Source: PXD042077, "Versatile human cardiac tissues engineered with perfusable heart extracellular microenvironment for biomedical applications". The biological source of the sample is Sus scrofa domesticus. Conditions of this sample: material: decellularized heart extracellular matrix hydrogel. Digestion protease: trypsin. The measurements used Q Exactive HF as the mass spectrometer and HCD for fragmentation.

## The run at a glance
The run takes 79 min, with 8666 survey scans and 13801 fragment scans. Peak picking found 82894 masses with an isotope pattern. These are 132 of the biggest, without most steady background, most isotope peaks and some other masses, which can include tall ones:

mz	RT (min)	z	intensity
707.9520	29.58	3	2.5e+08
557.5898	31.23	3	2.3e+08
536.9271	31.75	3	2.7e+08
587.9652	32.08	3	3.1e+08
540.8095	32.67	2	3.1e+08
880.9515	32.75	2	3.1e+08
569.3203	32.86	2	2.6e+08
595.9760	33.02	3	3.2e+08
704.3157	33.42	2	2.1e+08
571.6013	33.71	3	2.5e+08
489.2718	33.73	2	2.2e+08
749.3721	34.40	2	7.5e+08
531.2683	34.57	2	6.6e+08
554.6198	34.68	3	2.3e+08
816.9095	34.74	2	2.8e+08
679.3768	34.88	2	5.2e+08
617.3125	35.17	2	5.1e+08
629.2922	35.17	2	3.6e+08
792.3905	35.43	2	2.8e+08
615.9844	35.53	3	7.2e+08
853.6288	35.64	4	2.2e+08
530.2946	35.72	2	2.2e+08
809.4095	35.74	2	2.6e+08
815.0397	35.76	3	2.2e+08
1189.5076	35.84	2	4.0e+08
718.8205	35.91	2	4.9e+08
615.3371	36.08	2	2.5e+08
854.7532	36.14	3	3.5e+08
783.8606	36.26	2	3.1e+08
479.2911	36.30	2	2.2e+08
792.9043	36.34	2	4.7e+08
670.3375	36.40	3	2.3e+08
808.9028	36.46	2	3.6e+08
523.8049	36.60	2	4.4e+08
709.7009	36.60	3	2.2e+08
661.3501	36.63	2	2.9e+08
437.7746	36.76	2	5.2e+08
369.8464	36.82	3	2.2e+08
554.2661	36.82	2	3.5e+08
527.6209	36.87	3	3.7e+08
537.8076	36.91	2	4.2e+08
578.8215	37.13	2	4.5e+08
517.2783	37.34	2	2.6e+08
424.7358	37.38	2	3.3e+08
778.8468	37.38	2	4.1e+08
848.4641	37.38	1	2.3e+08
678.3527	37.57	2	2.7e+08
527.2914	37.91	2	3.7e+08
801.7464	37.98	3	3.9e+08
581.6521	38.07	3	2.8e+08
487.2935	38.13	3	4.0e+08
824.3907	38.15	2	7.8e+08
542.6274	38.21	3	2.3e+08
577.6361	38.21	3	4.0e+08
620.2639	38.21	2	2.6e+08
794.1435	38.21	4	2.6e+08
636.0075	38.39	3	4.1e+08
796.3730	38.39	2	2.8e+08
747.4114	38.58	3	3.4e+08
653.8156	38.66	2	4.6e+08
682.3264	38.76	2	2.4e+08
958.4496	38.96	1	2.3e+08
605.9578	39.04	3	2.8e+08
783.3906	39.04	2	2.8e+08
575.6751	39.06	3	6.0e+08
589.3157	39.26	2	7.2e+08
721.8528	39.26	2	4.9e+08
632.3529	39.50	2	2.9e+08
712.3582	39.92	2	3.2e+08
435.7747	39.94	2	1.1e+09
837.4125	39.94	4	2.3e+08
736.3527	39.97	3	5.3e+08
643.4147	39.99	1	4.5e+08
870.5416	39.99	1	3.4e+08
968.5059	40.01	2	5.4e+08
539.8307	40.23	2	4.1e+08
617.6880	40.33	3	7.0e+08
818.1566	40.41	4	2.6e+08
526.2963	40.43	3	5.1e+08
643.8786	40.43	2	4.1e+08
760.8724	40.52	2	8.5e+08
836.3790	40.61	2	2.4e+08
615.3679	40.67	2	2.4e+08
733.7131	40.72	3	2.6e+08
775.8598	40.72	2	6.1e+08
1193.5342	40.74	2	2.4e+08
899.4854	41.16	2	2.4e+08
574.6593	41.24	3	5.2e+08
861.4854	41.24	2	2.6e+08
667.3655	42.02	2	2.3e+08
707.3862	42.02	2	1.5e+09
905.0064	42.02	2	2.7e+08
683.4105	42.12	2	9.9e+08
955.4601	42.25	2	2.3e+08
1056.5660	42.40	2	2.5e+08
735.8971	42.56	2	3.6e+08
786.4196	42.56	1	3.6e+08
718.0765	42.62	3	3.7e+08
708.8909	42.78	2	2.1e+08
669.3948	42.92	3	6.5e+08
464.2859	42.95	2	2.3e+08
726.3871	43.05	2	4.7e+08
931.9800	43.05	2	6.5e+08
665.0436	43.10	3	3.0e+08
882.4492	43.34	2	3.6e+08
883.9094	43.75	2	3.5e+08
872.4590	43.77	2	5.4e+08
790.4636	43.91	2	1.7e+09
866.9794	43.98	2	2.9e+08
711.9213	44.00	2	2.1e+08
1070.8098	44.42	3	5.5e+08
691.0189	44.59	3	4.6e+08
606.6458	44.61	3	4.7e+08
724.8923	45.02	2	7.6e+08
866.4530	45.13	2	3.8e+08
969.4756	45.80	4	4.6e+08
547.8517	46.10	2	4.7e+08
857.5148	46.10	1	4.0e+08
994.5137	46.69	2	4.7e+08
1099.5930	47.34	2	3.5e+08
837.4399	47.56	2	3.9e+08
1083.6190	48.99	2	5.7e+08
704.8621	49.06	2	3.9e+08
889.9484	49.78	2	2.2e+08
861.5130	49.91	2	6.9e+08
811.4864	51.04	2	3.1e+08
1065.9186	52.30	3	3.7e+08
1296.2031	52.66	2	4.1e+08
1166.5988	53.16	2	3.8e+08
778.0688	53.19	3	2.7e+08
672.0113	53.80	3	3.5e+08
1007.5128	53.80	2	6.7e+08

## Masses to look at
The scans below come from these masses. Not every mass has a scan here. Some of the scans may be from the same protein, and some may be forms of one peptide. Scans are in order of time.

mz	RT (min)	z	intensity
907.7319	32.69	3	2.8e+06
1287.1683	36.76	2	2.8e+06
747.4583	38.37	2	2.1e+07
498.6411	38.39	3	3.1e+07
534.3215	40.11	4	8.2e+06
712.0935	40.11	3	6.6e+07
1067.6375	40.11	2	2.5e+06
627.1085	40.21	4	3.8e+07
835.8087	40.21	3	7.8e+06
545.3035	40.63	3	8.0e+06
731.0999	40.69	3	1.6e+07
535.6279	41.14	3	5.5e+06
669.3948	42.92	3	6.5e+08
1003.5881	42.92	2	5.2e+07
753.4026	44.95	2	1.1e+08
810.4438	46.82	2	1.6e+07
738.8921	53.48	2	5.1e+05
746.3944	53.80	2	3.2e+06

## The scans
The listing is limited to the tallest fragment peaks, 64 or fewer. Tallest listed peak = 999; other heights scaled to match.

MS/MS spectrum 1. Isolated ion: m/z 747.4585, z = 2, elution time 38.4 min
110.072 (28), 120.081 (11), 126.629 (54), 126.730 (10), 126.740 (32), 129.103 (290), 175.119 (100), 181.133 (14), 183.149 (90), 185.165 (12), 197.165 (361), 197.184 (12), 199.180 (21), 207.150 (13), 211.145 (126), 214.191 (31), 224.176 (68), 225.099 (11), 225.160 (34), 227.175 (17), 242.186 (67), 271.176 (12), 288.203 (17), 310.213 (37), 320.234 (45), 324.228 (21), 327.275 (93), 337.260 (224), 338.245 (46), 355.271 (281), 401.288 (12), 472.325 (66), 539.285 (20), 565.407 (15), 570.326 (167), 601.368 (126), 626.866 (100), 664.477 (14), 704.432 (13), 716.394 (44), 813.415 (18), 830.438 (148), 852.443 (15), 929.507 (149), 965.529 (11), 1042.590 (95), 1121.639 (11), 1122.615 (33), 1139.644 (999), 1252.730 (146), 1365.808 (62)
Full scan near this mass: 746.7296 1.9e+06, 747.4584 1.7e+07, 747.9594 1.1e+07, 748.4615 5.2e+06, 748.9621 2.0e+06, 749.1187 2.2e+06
Putative IDs:
1) KLLPLVNDEALIR (prob. 99%)
Protein: Alpha-1,4 glucan phosphorylase (A0A4X1V5I1)
Assigned peaks:
110.072 28 unknown
120.081 11 unknown
126.629 54 unknown
126.730 10 unknown
126.740 32 unknown
129.103 290 unknown
175.119 100 y1
181.133 14 unknown
183.149 90 internal-LP-CO
185.165 12 unknown
197.165 361 unknown
197.184 12 unknown
199.180 21 internal-LL-CO
207.150 13 unknown
211.145 126 internal-LP
214.191 31 a2
224.176 68 b2-H2O
225.099 11 unknown
225.160 34 b2-NH3
227.175 17 internal-LL
242.186 67 b2
271.176 12 y2-NH3
288.203 17 y2
310.213 37 internal-PLV
320.234 45 unknown
324.228 21 b6-NH3++
327.275 93 a3
337.260 224 b3-H2O
338.245 46 b3-NH3
355.271 281 b3
401.288 12 y3
472.325 66 y4
539.285 20 internal-PLVND
565.407 15 b5
570.326 167 y10++
601.368 126 y5
626.866 100 y11++
664.477 14 b6
704.432 13 unknown
716.394 44 y6
813.415 18 y7-NH3
830.438 148 y7
852.443 15 unknown
929.507 149 y8
965.529 11 unknown
1042.590 95 y9
1121.639 11 y10-H2O
1122.615 33 y10-NH3
1139.644 999 y10
1252.730 146 y11
1365.808 62 y12

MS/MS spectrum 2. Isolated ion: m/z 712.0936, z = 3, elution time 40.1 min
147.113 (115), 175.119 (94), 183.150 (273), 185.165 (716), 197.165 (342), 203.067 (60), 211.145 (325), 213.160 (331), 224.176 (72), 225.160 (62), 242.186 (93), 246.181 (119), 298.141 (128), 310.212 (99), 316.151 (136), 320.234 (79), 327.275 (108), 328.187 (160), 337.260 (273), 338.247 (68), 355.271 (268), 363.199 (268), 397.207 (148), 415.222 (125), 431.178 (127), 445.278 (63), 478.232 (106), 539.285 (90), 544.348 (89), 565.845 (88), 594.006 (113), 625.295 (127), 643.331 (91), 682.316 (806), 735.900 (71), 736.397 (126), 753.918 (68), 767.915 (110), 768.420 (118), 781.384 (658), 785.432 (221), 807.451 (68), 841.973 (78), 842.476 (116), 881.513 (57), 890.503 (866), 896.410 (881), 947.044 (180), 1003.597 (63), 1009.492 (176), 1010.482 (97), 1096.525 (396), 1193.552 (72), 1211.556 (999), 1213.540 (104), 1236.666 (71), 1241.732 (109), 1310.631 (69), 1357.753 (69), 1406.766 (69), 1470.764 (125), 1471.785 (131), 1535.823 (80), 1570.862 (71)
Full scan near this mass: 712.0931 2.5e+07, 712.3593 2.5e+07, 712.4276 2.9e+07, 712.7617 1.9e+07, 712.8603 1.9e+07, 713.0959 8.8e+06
Relative to scan 1, the neutral mass is about 640.36 Da heavier. Recurring here: that scan's b2 and b3. Shifted by that mass, divided by the ion's charge: scan 1's y5 to 1241.73 (y11 here), y10++ to 890.50 (y16++ here), y11++ to 947.04 (y17++ here).
Putative IDs:
1) KLLPLVNDEALIRDVAQVK (prob. 99%)
Protein: Alpha-1,4 glucan phosphorylase (A0A4X1V5I1)
Assigned peaks:
147.113 115 y1
175.119 94 unknown
183.150 273 unknown
185.165 716 unknown
197.165 342 unknown
203.067 60 unknown
211.145 325 unknown
213.160 331 unknown
224.176 72 b2-H2O
225.160 62 b2-NH3
242.186 93 b2
246.181 119 y2
298.141 128 unknown
310.212 99 internal-PLV
316.151 136 unknown
320.234 79 unknown
327.275 108 a3
328.187 160 unknown
337.260 273 b3-H2O
338.247 68 b3-NH3
355.271 268 b3
363.199 268 unknown
397.207 148 unknown
415.222 125 unknown
431.178 127 unknown
445.278 63 y4
478.232 106 unknown
539.285 90 internal-PLVND
544.348 89 y5
565.845 88 unknown
594.006 113 y16+++
625.295 127 unknown
643.331 91 unknown
682.316 806 unknown
735.900 71 y13++
736.397 126 y13++ isotope
753.918 68 unknown
767.915 110 unknown
768.420 118 unknown
781.384 658 unknown
785.432 221 y14++
807.451 68 unknown
841.973 78 y15++
842.476 116 y15++ isotope
881.513 57 unknown
890.503 866 y16++
896.410 881 unknown
947.044 180 y17++
1003.597 63 y18++
1009.492 176 unknown
1010.482 97 unknown
1096.525 396 unknown
1193.552 72 unknown
1211.556 999 unknown
1213.540 104 unknown
1236.666 71 unknown
1241.732 109 y11
1310.631 69 unknown
1357.753 69 unknown
1406.766 69 unknown
1470.764 125 unknown
1471.785 131 unknown
1535.823 80 unknown
1570.862 71 unknown
Probable second peptide in the scan: LVDSLDVGFDTSR/2 at m/z 712.36, with 175.12 [y1], 213.16 [b2], 328.19 [b3], 363.20 [y3], 415.22 [b4], 625.30 [y5], 643.33 [b6], 682.32 [y6], 781.38 [y7], 896.41 [y8], 1009.49 [y9], 1096.53 [y10], 1211.56 [y11], 1310.63 [y12]

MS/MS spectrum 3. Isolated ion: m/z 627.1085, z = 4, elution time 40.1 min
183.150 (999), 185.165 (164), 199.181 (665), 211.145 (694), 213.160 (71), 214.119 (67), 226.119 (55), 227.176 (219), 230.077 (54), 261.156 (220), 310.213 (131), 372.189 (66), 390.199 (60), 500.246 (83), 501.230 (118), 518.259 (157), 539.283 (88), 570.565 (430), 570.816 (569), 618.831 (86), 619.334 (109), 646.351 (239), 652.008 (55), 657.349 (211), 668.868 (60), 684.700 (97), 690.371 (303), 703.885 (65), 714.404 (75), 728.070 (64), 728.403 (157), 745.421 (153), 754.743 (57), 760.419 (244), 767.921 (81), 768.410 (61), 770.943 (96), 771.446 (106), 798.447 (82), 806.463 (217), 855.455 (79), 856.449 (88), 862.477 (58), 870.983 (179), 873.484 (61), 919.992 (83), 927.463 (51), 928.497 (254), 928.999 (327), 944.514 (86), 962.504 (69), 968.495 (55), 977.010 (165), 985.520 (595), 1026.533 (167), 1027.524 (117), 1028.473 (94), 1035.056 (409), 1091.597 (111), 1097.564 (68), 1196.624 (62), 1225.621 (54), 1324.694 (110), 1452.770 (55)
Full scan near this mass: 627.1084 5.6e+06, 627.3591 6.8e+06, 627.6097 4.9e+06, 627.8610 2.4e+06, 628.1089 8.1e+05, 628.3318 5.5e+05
Putative IDs:
1) LLPLVNDEALIRDVAQVKQENK (prob. 99%)
Protein: Alpha-1,4 glucan phosphorylase (A0A4X1V5I1)
Assigned peaks:
183.150 999 internal-LP-CO
185.165 164 internal-LV-CO
199.181 665 a2
211.145 694 internal-LP
213.160 71 internal-LV
214.119 67 internal-VN
226.119 55 unknown
227.176 219 b2
230.077 54 internal-ND
261.156 220 y2
310.213 131 internal-PLV
372.189 66 y3-H2O
390.199 60 y3
500.246 83 y4-H2O
501.230 118 y4-NH3
518.259 157 y4
539.283 88 internal-PLVND
570.565 430 y20++++
570.816 569 y20++++ isotope
618.831 86 unknown
619.334 109 y16+++
646.351 239 y5
652.008 55 unknown
657.349 211 y17+++
668.868 60 unknown
684.700 97 unknown
690.371 303 y18+++
703.885 65 unknown
714.404 75 y12++
728.070 64 y19+++
728.403 157 y6-NH3
745.421 153 y6
754.743 57 unknown
760.419 244 y20+++
767.921 81 unknown
768.410 61 unknown
770.943 96 y13++
771.446 106 y13++ isotope
798.447 82 unknown
806.463 217 y14++
855.455 79 unknown
856.449 88 y7-NH3
862.477 58 y15-NH3++
870.983 179 y15++
873.484 61 y7
919.992 83 y16-NH3++
927.463 51 unknown
928.497 254 y16++
928.999 327 y16++ isotope
944.514 86 y8
962.504 69 unknown
968.495 55 unknown
977.010 165 y17-NH3++
985.520 595 y17++
1026.533 167 y18-NH3++
1027.524 117 unknown
1028.473 94 unknown
1035.056 409 y18++
1091.597 111 y19++
1097.564 68 unknown
1196.624 62 unknown
1225.621 54 unknown
1324.694 110 unknown
1452.770 55 unknown

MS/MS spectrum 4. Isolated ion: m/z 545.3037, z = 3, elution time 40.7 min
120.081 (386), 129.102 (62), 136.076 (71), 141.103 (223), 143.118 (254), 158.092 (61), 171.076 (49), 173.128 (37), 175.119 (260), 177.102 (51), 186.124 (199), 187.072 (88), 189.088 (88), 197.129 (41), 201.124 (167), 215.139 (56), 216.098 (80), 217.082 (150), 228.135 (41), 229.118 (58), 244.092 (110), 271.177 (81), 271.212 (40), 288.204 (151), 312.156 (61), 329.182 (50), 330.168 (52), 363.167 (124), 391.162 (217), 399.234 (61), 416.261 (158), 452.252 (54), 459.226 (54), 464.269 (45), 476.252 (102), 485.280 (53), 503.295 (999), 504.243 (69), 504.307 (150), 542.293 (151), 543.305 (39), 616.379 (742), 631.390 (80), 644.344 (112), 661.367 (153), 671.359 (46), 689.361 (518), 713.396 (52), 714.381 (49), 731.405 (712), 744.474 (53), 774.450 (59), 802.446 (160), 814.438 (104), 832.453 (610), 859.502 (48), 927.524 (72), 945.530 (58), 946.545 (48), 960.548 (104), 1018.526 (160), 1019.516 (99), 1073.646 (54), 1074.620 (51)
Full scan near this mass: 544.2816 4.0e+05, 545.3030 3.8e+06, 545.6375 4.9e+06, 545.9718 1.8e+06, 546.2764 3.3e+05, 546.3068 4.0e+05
Putative IDs:
1) [Carbamidomethyl]-IGEGFLTDLSQLRK (prob. 35%)
Protein: Alpha-1,4 glucan phosphorylase (A0A4X1V5I1), if the peptide is right
Assigned peaks:
120.081 386 imm. F
129.102 62 y1-H2O
136.076 71 unknown
141.103 223 unknown
143.118 254 a1
158.092 61 unknown
171.076 49 unknown
173.128 37 unknown
175.119 260 unknown
177.102 51 unknown
186.124 199 unknown
187.072 88 unknown
189.088 88 unknown
197.129 41 unknown
201.124 167 unknown
215.139 56 unknown
216.098 80 unknown
217.082 150 unknown
228.135 41 b2
229.118 58 unknown
244.092 110 unknown
271.177 81 unknown
271.212 40 unknown
288.204 151 unknown
312.156 61 unknown
329.182 50 a3
330.168 52 unknown
363.167 124 unknown
391.162 217 unknown
399.234 61 unknown
416.261 158 unknown
452.252 54 unknown
459.226 54 unknown
464.269 45 unknown
476.252 102 unknown
485.280 53 unknown
503.295 999 unknown
504.243 69 unknown
504.307 150 unknown
542.293 151 unknown
543.305 39 unknown
616.379 742 unknown
631.390 80 y5
644.344 112 unknown
661.367 153 unknown
671.359 46 unknown
689.361 518 unknown
713.396 52 unknown
714.381 49 unknown
731.405 712 unknown
744.474 53 y6
774.450 59 unknown
802.446 160 unknown
814.438 104 unknown
832.453 610 unknown
859.502 48 y7
927.524 72 unknown
945.530 58 unknown
946.545 48 unknown
960.548 104 y8
1018.526 160 unknown
1019.516 99 unknown
1073.646 54 unknown
1074.620 51 unknown

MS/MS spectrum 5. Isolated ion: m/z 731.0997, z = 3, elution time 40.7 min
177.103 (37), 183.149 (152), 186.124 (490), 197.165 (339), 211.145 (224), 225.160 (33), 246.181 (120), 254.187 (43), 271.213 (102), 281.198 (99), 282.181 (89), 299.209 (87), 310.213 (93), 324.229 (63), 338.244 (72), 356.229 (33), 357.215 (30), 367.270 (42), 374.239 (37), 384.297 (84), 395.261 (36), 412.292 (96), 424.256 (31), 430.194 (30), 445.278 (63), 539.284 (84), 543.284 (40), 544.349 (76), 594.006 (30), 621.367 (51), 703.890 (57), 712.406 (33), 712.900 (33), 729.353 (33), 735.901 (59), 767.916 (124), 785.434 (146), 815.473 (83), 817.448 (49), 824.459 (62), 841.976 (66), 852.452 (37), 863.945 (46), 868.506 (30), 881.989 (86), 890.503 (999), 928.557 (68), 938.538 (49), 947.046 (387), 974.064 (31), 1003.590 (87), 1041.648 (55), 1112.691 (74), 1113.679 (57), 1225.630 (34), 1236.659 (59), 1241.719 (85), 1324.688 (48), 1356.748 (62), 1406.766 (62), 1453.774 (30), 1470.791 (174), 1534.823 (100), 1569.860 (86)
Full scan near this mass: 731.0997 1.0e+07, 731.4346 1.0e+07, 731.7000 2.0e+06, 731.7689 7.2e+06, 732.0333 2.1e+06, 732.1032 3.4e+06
Compared with scan 2, this peptide measures about 57.02 Da heavier. The peaks in common include scan 2's y11, y13++, y14++, y15++, y16++, y16+++, y17++ and y18++. Shifted by that mass: scan 2's b2 to 299.21, b3 to 412.29.
Putative IDs:
1) [Carbamidomethyl]-KLLPLVNDEALIRDVAQVK (prob. 90%)
Protein: Alpha-1,4 glucan phosphorylase (A0A4X1V5I1)
Assigned peaks:
177.103 37 unknown
183.149 152 internal-LP-CO
186.124 490 b1
197.165 339 unknown
211.145 224 internal-LP
225.160 33 unknown
246.181 120 y2
254.187 43 unknown
271.213 102 a2
281.198 99 b2-H2O
282.181 89 b2-NH3
299.209 87 b2
310.213 93 internal-PLV
324.229 63 internal-LLP
338.244 72 unknown
356.229 33 y3-H2O
357.215 30 y3-NH3
367.270 42 unknown
374.239 37 y3
384.297 84 a3
395.261 36 b3-NH3
412.292 96 b3
424.256 31 internal-PLVN
430.194 30 unknown
445.278 63 y4
539.284 84 internal-PLVND
543.284 40 unknown
544.349 76 y5
594.006 30 y16+++
621.367 51 y11++
703.890 57 unknown
712.406 33 unknown
712.900 33 unknown
729.353 33 unknown
735.901 59 y13++
767.916 124 unknown
785.434 146 y14++
815.473 83 y7
817.448 49 unknown
824.459 62 unknown
841.976 66 y15++
852.452 37 unknown
863.945 46 unknown
868.506 30 unknown
881.989 86 y16-NH3++
890.503 999 y16++
928.557 68 y8
938.538 49 y17-NH3++
947.046 387 y17++
974.064 31 unknown
1003.590 87 y18++
1041.648 55 y9
1112.691 74 unknown
1113.679 57 unknown
1225.630 34 unknown
1236.659 59 unknown
1241.719 85 y11
1324.688 48 unknown
1356.748 62 y12
1406.766 62 unknown
1453.774 30 y13-NH3
1470.791 174 y13
1534.823 100 unknown
1569.860 86 y14

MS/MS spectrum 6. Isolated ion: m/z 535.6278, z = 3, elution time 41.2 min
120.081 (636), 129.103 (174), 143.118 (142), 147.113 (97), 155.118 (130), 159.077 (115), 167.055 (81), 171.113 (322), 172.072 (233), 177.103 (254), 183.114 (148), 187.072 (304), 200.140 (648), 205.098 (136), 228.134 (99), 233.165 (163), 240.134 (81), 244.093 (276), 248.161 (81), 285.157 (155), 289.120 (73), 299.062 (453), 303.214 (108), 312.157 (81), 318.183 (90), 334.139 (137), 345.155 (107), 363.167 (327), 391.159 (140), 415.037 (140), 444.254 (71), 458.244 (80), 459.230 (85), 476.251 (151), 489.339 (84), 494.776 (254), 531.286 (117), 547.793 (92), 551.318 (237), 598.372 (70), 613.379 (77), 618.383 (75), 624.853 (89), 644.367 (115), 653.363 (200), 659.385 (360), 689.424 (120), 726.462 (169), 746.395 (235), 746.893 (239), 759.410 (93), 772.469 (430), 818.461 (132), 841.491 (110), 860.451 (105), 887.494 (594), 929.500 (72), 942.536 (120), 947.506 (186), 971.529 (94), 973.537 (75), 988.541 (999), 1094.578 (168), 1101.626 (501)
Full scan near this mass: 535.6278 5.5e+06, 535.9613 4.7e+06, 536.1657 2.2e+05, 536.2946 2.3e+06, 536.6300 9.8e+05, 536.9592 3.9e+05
Putative IDs:
1) IGEGFLTDLS[Formyl]QLRK (prob. 85%)
Protein: Alpha-1,4 glucan phosphorylase (A0A4X1V5I1)
Assigned peaks:
120.081 636 imm. F
129.103 174 y1-H2O
143.118 142 a2
147.113 97 y1
155.118 130 unknown
159.077 115 internal-GE-CO
167.055 81 unknown
171.113 322 b2
172.072 233 unknown
177.103 254 internal-GF-CO
183.114 148 unknown
187.072 304 internal-GE
200.140 648 y3-NH3++
205.098 136 internal-GF
228.134 99 unknown
233.165 163 unknown
240.134 81 unknown
244.093 276 internal-S[Formyl]Q
248.161 81 unknown
285.157 155 unknown
289.120 73 unknown
299.062 453 unknown
303.214 108 y2
312.157 81 unknown
318.183 90 internal-GFL
334.139 137 internal-EGF
345.155 107 unknown
363.167 327 unknown
391.159 140 internal-GEGF
415.037 140 unknown
444.254 71 y7++
458.244 80 unknown
459.230 85 unknown
476.251 151 unknown
489.339 84 unknown
494.776 254 y8++
531.286 117 unknown
547.793 92 unknown
551.318 237 y9++
598.372 70 unknown
613.379 77 unknown
618.383 75 unknown
624.853 89 y10++
644.367 115 unknown
653.363 200 y11++
659.385 360 y5
689.424 120 unknown
726.462 169 unknown
746.395 235 y13++
746.893 239 y13++ isotope
759.410 93 unknown
772.469 430 y6
818.461 132 unknown
841.491 110 unknown
860.451 105 unknown
887.494 594 y7
929.500 72 unknown
942.536 120 unknown
947.506 186 unknown
971.529 94 unknown
973.537 75 unknown
988.541 999 y8
1094.578 168 unknown
1101.626 501 y9

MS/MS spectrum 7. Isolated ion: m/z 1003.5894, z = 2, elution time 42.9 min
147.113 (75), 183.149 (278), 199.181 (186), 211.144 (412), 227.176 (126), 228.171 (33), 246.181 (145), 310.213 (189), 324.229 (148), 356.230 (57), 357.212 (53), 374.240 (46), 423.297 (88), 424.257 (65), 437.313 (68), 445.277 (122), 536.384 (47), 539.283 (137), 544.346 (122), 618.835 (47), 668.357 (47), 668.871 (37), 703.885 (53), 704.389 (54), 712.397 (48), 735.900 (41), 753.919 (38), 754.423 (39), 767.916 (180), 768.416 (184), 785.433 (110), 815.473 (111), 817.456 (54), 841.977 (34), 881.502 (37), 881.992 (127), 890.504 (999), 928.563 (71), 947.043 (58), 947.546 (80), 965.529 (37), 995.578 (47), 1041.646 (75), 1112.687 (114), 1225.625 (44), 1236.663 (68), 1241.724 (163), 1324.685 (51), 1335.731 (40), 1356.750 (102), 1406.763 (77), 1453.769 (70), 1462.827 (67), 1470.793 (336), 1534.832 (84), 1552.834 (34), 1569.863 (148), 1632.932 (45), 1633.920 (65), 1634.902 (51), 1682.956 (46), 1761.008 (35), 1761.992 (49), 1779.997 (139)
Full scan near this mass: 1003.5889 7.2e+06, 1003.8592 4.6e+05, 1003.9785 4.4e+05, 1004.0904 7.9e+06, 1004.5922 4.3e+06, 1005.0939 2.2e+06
Against scan 2, this peptide measures about 128.09 Da lighter. Shared peaks include that scan's y4, y5, y11, y13++, y14++, y15++, y16++ and y17++. Moved by the same mass: scan 2's b3 to 227.18 (b2 here).
Putative IDs:
1) LLPLVNDEALIRDVAQVK (prob. 99%)
Protein: Alpha-1,4 glucan phosphorylase (A0A4X1V5I1)
Assigned peaks:
147.113 75 y1
183.149 278 internal-LP-CO
199.181 186 a2
211.144 412 internal-LP
227.176 126 b2
228.171 33 y2-H2O
246.181 145 y2
310.213 189 internal-PLV
324.229 148 b3
356.230 57 y3-H2O
357.212 53 y3-NH3
374.240 46 y3
423.297 88 internal-LPLV
424.257 65 internal-PLVN
437.313 68 b4
445.277 122 y4
536.384 47 b5
539.283 137 internal-PLVND
544.346 122 y5
618.835 47 unknown
668.357 47 unknown
668.871 37 unknown
703.885 53 unknown
704.389 54 unknown
712.397 48 unknown
735.900 41 y13++
753.919 38 unknown
754.423 39 unknown
767.916 180 unknown
768.416 184 unknown
785.433 110 y14++
815.473 111 y7
817.456 54 unknown
841.977 34 y15++
881.502 37 y16-H2O++
881.992 127 y16-NH3++
890.504 999 y16++
928.563 71 y8
947.043 58 y17++
947.546 80 y17++ isotope
965.529 37 b9
995.578 47 unknown
1041.646 75 y9
1112.687 114 y10
1225.625 44 unknown
1236.663 68 unknown
1241.724 163 y11
1324.685 51 unknown
1335.731 40 unknown
1356.750 102 y12
1406.763 77 unknown
1453.769 70 y13-NH3
1462.827 67 b13
1470.793 336 y13
1534.832 84 unknown
1552.834 34 y14-NH3
1569.863 148 y14
1632.932 45 b15
1633.920 65 unknown
1634.902 51 unknown
1682.956 46 y15
1761.008 35 b16
1761.992 49 y16-H2O
1779.997 139 y16

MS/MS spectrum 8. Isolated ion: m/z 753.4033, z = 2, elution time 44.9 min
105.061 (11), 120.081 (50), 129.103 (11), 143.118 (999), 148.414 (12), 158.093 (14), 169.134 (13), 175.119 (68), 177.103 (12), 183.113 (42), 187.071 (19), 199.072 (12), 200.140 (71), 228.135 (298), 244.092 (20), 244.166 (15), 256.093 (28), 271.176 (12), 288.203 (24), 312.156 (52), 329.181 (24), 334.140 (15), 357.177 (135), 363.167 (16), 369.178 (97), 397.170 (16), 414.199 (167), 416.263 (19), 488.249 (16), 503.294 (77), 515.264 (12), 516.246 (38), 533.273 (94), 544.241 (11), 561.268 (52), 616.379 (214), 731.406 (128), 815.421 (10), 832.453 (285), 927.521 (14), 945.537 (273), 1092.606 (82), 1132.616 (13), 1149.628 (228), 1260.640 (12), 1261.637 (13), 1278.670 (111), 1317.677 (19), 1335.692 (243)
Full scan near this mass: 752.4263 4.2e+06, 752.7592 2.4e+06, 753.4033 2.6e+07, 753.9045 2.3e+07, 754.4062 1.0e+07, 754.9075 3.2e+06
Putative IDs:
1) [Carbamidomethyl]-IGEGFLTDLSQLR (prob. 80%)
Protein: Alpha-1,4 glucan phosphorylase (A0A4X1V5I1), if the peptide is right
Assigned peaks:
105.061 11 unknown
120.081 50 imm. F
129.103 11 unknown
143.118 999 a1
148.414 12 unknown
158.093 14 y1-NH3
169.134 13 unknown
175.119 68 y1
177.103 12 unknown
183.113 42 unknown
187.071 19 internal-GE
199.072 12 unknown
200.140 71 a2
228.135 298 b2
244.092 20 internal-GEG
244.166 15 unknown
256.093 28 unknown
271.176 12 y2-NH3
288.203 24 y2
312.156 52 unknown
329.181 24 a3
334.140 15 internal-EGF
357.177 135 b3
363.167 16 unknown
369.178 97 unknown
397.170 16 unknown
414.199 167 b4
416.263 19 y3
488.249 16 unknown
503.294 77 y4
515.264 12 unknown
516.246 38 unknown
533.273 94 a5
544.241 11 unknown
561.268 52 b5
616.379 214 y5
731.406 128 y6
815.421 10 y7-NH3
832.453 285 y7
927.521 14 y8-H2O
945.537 273 y8
1092.606 82 y9
1132.616 13 unknown
1149.628 228 y10
1260.640 12 unknown
1261.637 13 y11-NH3
1278.670 111 y11
1317.677 19 y12-H2O
1335.692 243 y12

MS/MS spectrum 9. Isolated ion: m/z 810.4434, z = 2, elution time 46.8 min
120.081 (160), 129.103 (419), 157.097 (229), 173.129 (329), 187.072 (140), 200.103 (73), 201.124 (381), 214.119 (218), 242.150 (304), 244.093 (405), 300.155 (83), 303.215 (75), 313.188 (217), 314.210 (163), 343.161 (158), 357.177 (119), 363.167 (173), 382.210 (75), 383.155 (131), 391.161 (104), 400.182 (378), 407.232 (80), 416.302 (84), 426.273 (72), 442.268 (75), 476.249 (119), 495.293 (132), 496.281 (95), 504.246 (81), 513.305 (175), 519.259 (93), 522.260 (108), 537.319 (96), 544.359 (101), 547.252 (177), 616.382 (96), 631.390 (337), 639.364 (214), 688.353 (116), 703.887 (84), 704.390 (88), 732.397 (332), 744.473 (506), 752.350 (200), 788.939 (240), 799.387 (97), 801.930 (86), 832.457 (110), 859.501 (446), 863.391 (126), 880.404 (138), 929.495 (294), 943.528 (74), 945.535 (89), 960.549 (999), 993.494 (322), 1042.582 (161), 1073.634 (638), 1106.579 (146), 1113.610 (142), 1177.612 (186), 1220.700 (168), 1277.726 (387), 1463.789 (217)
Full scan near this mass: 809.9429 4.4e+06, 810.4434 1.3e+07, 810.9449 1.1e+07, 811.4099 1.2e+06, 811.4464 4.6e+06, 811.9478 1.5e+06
Putative IDs:
1) [Carbamyl]-IGEGFLTDLSQLRK (prob. 90%)
Protein: Alpha-1,4 glucan phosphorylase (A0A4X1V5I1)
Assigned peaks:
120.081 160 imm. F
129.103 419 a1
157.097 229 b1
173.129 329 internal-LS-CO
187.072 140 internal-GE
200.103 73 unknown
201.124 381 internal-LS
214.119 218 b2
242.150 304 internal-QL
244.093 405 internal-GEG
300.155 83 unknown
303.215 75 y2
313.188 217 unknown
314.210 163 unknown
343.161 158 b3
357.177 119 unknown
363.167 173 unknown
382.210 75 unknown
383.155 131 unknown
391.161 104 internal-GEGF
400.182 378 b4
407.232 80 unknown
416.302 84 y3
426.273 72 unknown
442.268 75 internal-LSQL
476.249 119 unknown
495.293 132 unknown
496.281 95 unknown
504.246 81 unknown
513.305 175 unknown
519.259 93 a5
522.260 108 unknown
537.319 96 y9++
544.359 101 y4
547.252 177 b5
616.382 96 unknown
631.390 337 y5
639.364 214 y11++
688.353 116 unknown
703.887 84 y12++
704.390 88 y12++ isotope
732.397 332 y13++
744.473 506 y6
752.350 200 unknown
788.939 240 unknown
799.387 97 unknown
801.930 86 parent-NH3++
832.457 110 unknown
859.501 446 y7
863.391 126 unknown
880.404 138 unknown
929.495 294 unknown
943.528 74 y8-NH3
945.535 89 unknown
960.549 999 y8
993.494 322 unknown
1042.582 161 unknown
1073.634 638 y9
1106.579 146 unknown
1113.610 142 unknown
1177.612 186 unknown
1220.700 168 y10
1277.726 387 y11
1463.789 217 y13

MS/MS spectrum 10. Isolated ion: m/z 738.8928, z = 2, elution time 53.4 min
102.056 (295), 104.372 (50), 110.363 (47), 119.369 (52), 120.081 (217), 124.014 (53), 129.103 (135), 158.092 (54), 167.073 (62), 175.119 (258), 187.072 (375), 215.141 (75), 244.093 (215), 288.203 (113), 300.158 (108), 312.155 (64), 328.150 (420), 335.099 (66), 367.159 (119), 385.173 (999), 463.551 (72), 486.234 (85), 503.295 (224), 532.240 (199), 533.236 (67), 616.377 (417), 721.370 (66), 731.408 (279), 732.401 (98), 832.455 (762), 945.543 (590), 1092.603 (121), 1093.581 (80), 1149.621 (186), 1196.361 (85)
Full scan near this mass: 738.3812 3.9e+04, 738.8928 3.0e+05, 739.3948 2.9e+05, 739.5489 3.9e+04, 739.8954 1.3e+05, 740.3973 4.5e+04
Putative IDs:
1) [Formyl]-IGEGFLTDLSQLR (prob. 90%)
Protein: Alpha-1,4 glucan phosphorylase (A0A4X1V5I1)
Assigned peaks:
102.056 295 imm. E
104.372 50 unknown
110.363 47 unknown
119.369 52 unknown
120.081 217 imm. F
124.014 53 unknown
129.103 135 unknown
158.092 54 y1-NH3
167.073 62 unknown
175.119 258 y1
187.072 375 internal-GE
215.141 75 internal-LT
244.093 215 internal-GEG
288.203 113 y2
300.158 108 a3
312.155 64 unknown
328.150 420 b3
335.099 66 unknown
367.159 119 b4-H2O
385.173 999 b4
463.551 72 unknown
486.234 85 unknown
503.295 224 y4
532.240 199 b5
533.236 67 unknown
616.377 417 y5
721.370 66 unknown
731.408 279 y6
732.401 98 unknown
832.455 762 y7
945.543 590 y8
1092.603 121 y9
1093.581 80 unknown
1149.621 186 y10
1196.361 85 unknown

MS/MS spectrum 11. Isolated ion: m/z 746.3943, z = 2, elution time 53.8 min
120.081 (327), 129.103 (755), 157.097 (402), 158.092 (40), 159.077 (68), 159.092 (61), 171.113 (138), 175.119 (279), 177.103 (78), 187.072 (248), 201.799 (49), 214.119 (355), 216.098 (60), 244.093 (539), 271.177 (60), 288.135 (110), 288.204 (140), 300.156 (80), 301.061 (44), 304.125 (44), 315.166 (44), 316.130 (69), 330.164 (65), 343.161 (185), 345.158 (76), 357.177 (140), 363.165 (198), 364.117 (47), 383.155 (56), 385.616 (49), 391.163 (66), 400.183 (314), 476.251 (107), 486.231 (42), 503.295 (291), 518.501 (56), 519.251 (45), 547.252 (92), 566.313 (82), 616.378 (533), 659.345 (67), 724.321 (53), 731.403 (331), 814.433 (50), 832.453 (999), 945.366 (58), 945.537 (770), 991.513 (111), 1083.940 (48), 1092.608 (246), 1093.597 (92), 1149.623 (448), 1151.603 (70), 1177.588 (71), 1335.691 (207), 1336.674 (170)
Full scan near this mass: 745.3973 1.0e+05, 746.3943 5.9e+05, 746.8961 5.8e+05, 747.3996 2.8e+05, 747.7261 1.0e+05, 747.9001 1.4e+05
Against scan 9, this peptide measures about 128.10 Da lighter. Shared peaks include that scan's b1, b2, b3, b4 and b5. Moved by the same mass: that scan's y2 to 175.12 (y1 here), y3 to 288.20 (y2 here), y5 to 503.30 (y4 here), y6 to 616.38 (y5 here), y7 to 731.40 (y6 here).
Putative IDs:
1) [Carbamyl]-IGEGFLTDLSQLR (prob. 90%)
Protein: Alpha-1,4 glucan phosphorylase (A0A4X1V5I1)
Assigned peaks:
120.081 327 imm. F
129.103 755 a1
157.097 402 b1
158.092 40 y1-NH3
159.077 68 internal-GE-CO
159.092 61 unknown
171.113 138 unknown
175.119 279 y1
177.103 78 unknown
187.072 248 internal-GE
201.799 49 unknown
214.119 355 b2
216.098 60 internal-SQ
244.093 539 internal-GEG
271.177 60 y2-NH3
288.135 110 unknown
288.204 140 y2
300.156 80 unknown
301.061 44 unknown
304.125 44 unknown
315.166 44 a3
316.130 69 unknown
330.164 65 internal-LTD
343.161 185 b3
345.158 76 unknown
357.177 140 unknown
363.165 198 unknown
364.117 47 unknown
383.155 56 unknown
385.616 49 unknown
391.163 66 internal-GEGF
400.183 314 b4
476.251 107 unknown
486.231 42 unknown
503.295 291 y4
518.501 56 unknown
519.251 45 unknown
547.252 92 b5
566.313 82 y10-H2O++
616.378 533 y5
659.345 67 y12-H2O++
724.321 53 unknown
731.403 331 y6
814.433 50 unknown
832.453 999 y7
945.366 58 unknown
945.537 770 y8
991.513 111 unknown
1083.940 48 unknown
1092.608 246 y9
1093.597 92 unknown
1149.623 448 y10
1151.603 70 unknown
1177.588 71 unknown
1335.691 207 y12
1336.674 170 unknown

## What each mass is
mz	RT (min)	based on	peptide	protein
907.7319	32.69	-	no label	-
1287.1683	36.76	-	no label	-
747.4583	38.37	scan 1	KLLPLVNDEALIR	Alpha-1,4 glucan phosphorylase (A0A4X1V5I1)
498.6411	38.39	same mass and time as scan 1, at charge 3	KLLPLVNDEALIR	Alpha-1,4 glucan phosphorylase (A0A4X1V5I1)
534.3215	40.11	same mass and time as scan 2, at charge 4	KLLPLVNDEALIRDVAQVK	Alpha-1,4 glucan phosphorylase (A0A4X1V5I1)
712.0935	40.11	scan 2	KLLPLVNDEALIRDVAQVK	Alpha-1,4 glucan phosphorylase (A0A4X1V5I1)
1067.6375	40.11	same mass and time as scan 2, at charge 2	KLLPLVNDEALIRDVAQVK	Alpha-1,4 glucan phosphorylase (A0A4X1V5I1)
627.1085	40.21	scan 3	LLPLVNDEALIRDVAQVKQENK	Alpha-1,4 glucan phosphorylase (A0A4X1V5I1)
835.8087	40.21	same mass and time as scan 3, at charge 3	LLPLVNDEALIRDVAQVKQENK	Alpha-1,4 glucan phosphorylase (A0A4X1V5I1)
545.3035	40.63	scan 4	[Carbamidomethyl]-IGEGFLTDLSQLRK (only a guess)	Alpha-1,4 glucan phosphorylase (A0A4X1V5I1), if the peptide is right
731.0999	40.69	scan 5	[Carbamidomethyl]-KLLPLVNDEALIRDVAQVK	Alpha-1,4 glucan phosphorylase (A0A4X1V5I1)
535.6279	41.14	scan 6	IGEGFLTDLS[Formyl]QLRK	Alpha-1,4 glucan phosphorylase (A0A4X1V5I1)
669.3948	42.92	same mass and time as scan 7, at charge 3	LLPLVNDEALIRDVAQVK	Alpha-1,4 glucan phosphorylase (A0A4X1V5I1)
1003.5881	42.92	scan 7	LLPLVNDEALIRDVAQVK	Alpha-1,4 glucan phosphorylase (A0A4X1V5I1)
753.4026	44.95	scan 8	[Carbamidomethyl]-IGEGFLTDLSQLR (uncertain)	Alpha-1,4 glucan phosphorylase (A0A4X1V5I1), if the peptide is right
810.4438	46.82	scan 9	[Carbamyl]-IGEGFLTDLSQLRK	Alpha-1,4 glucan phosphorylase (A0A4X1V5I1)
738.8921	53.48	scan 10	[Formyl]-IGEGFLTDLSQLR	Alpha-1,4 glucan phosphorylase (A0A4X1V5I1)
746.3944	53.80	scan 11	[Carbamyl]-IGEGFLTDLSQLR	Alpha-1,4 glucan phosphorylase (A0A4X1V5I1)

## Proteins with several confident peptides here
- Scans 1, 2, 3, 5, 6, 7, 9, 10 and 11: 6 peptides of Alpha-1,4 glucan phosphorylase (A0A4X1V5I1). These scans cover residues 508-543 of its 843 residues. Scans 4 and 8 may belong here too.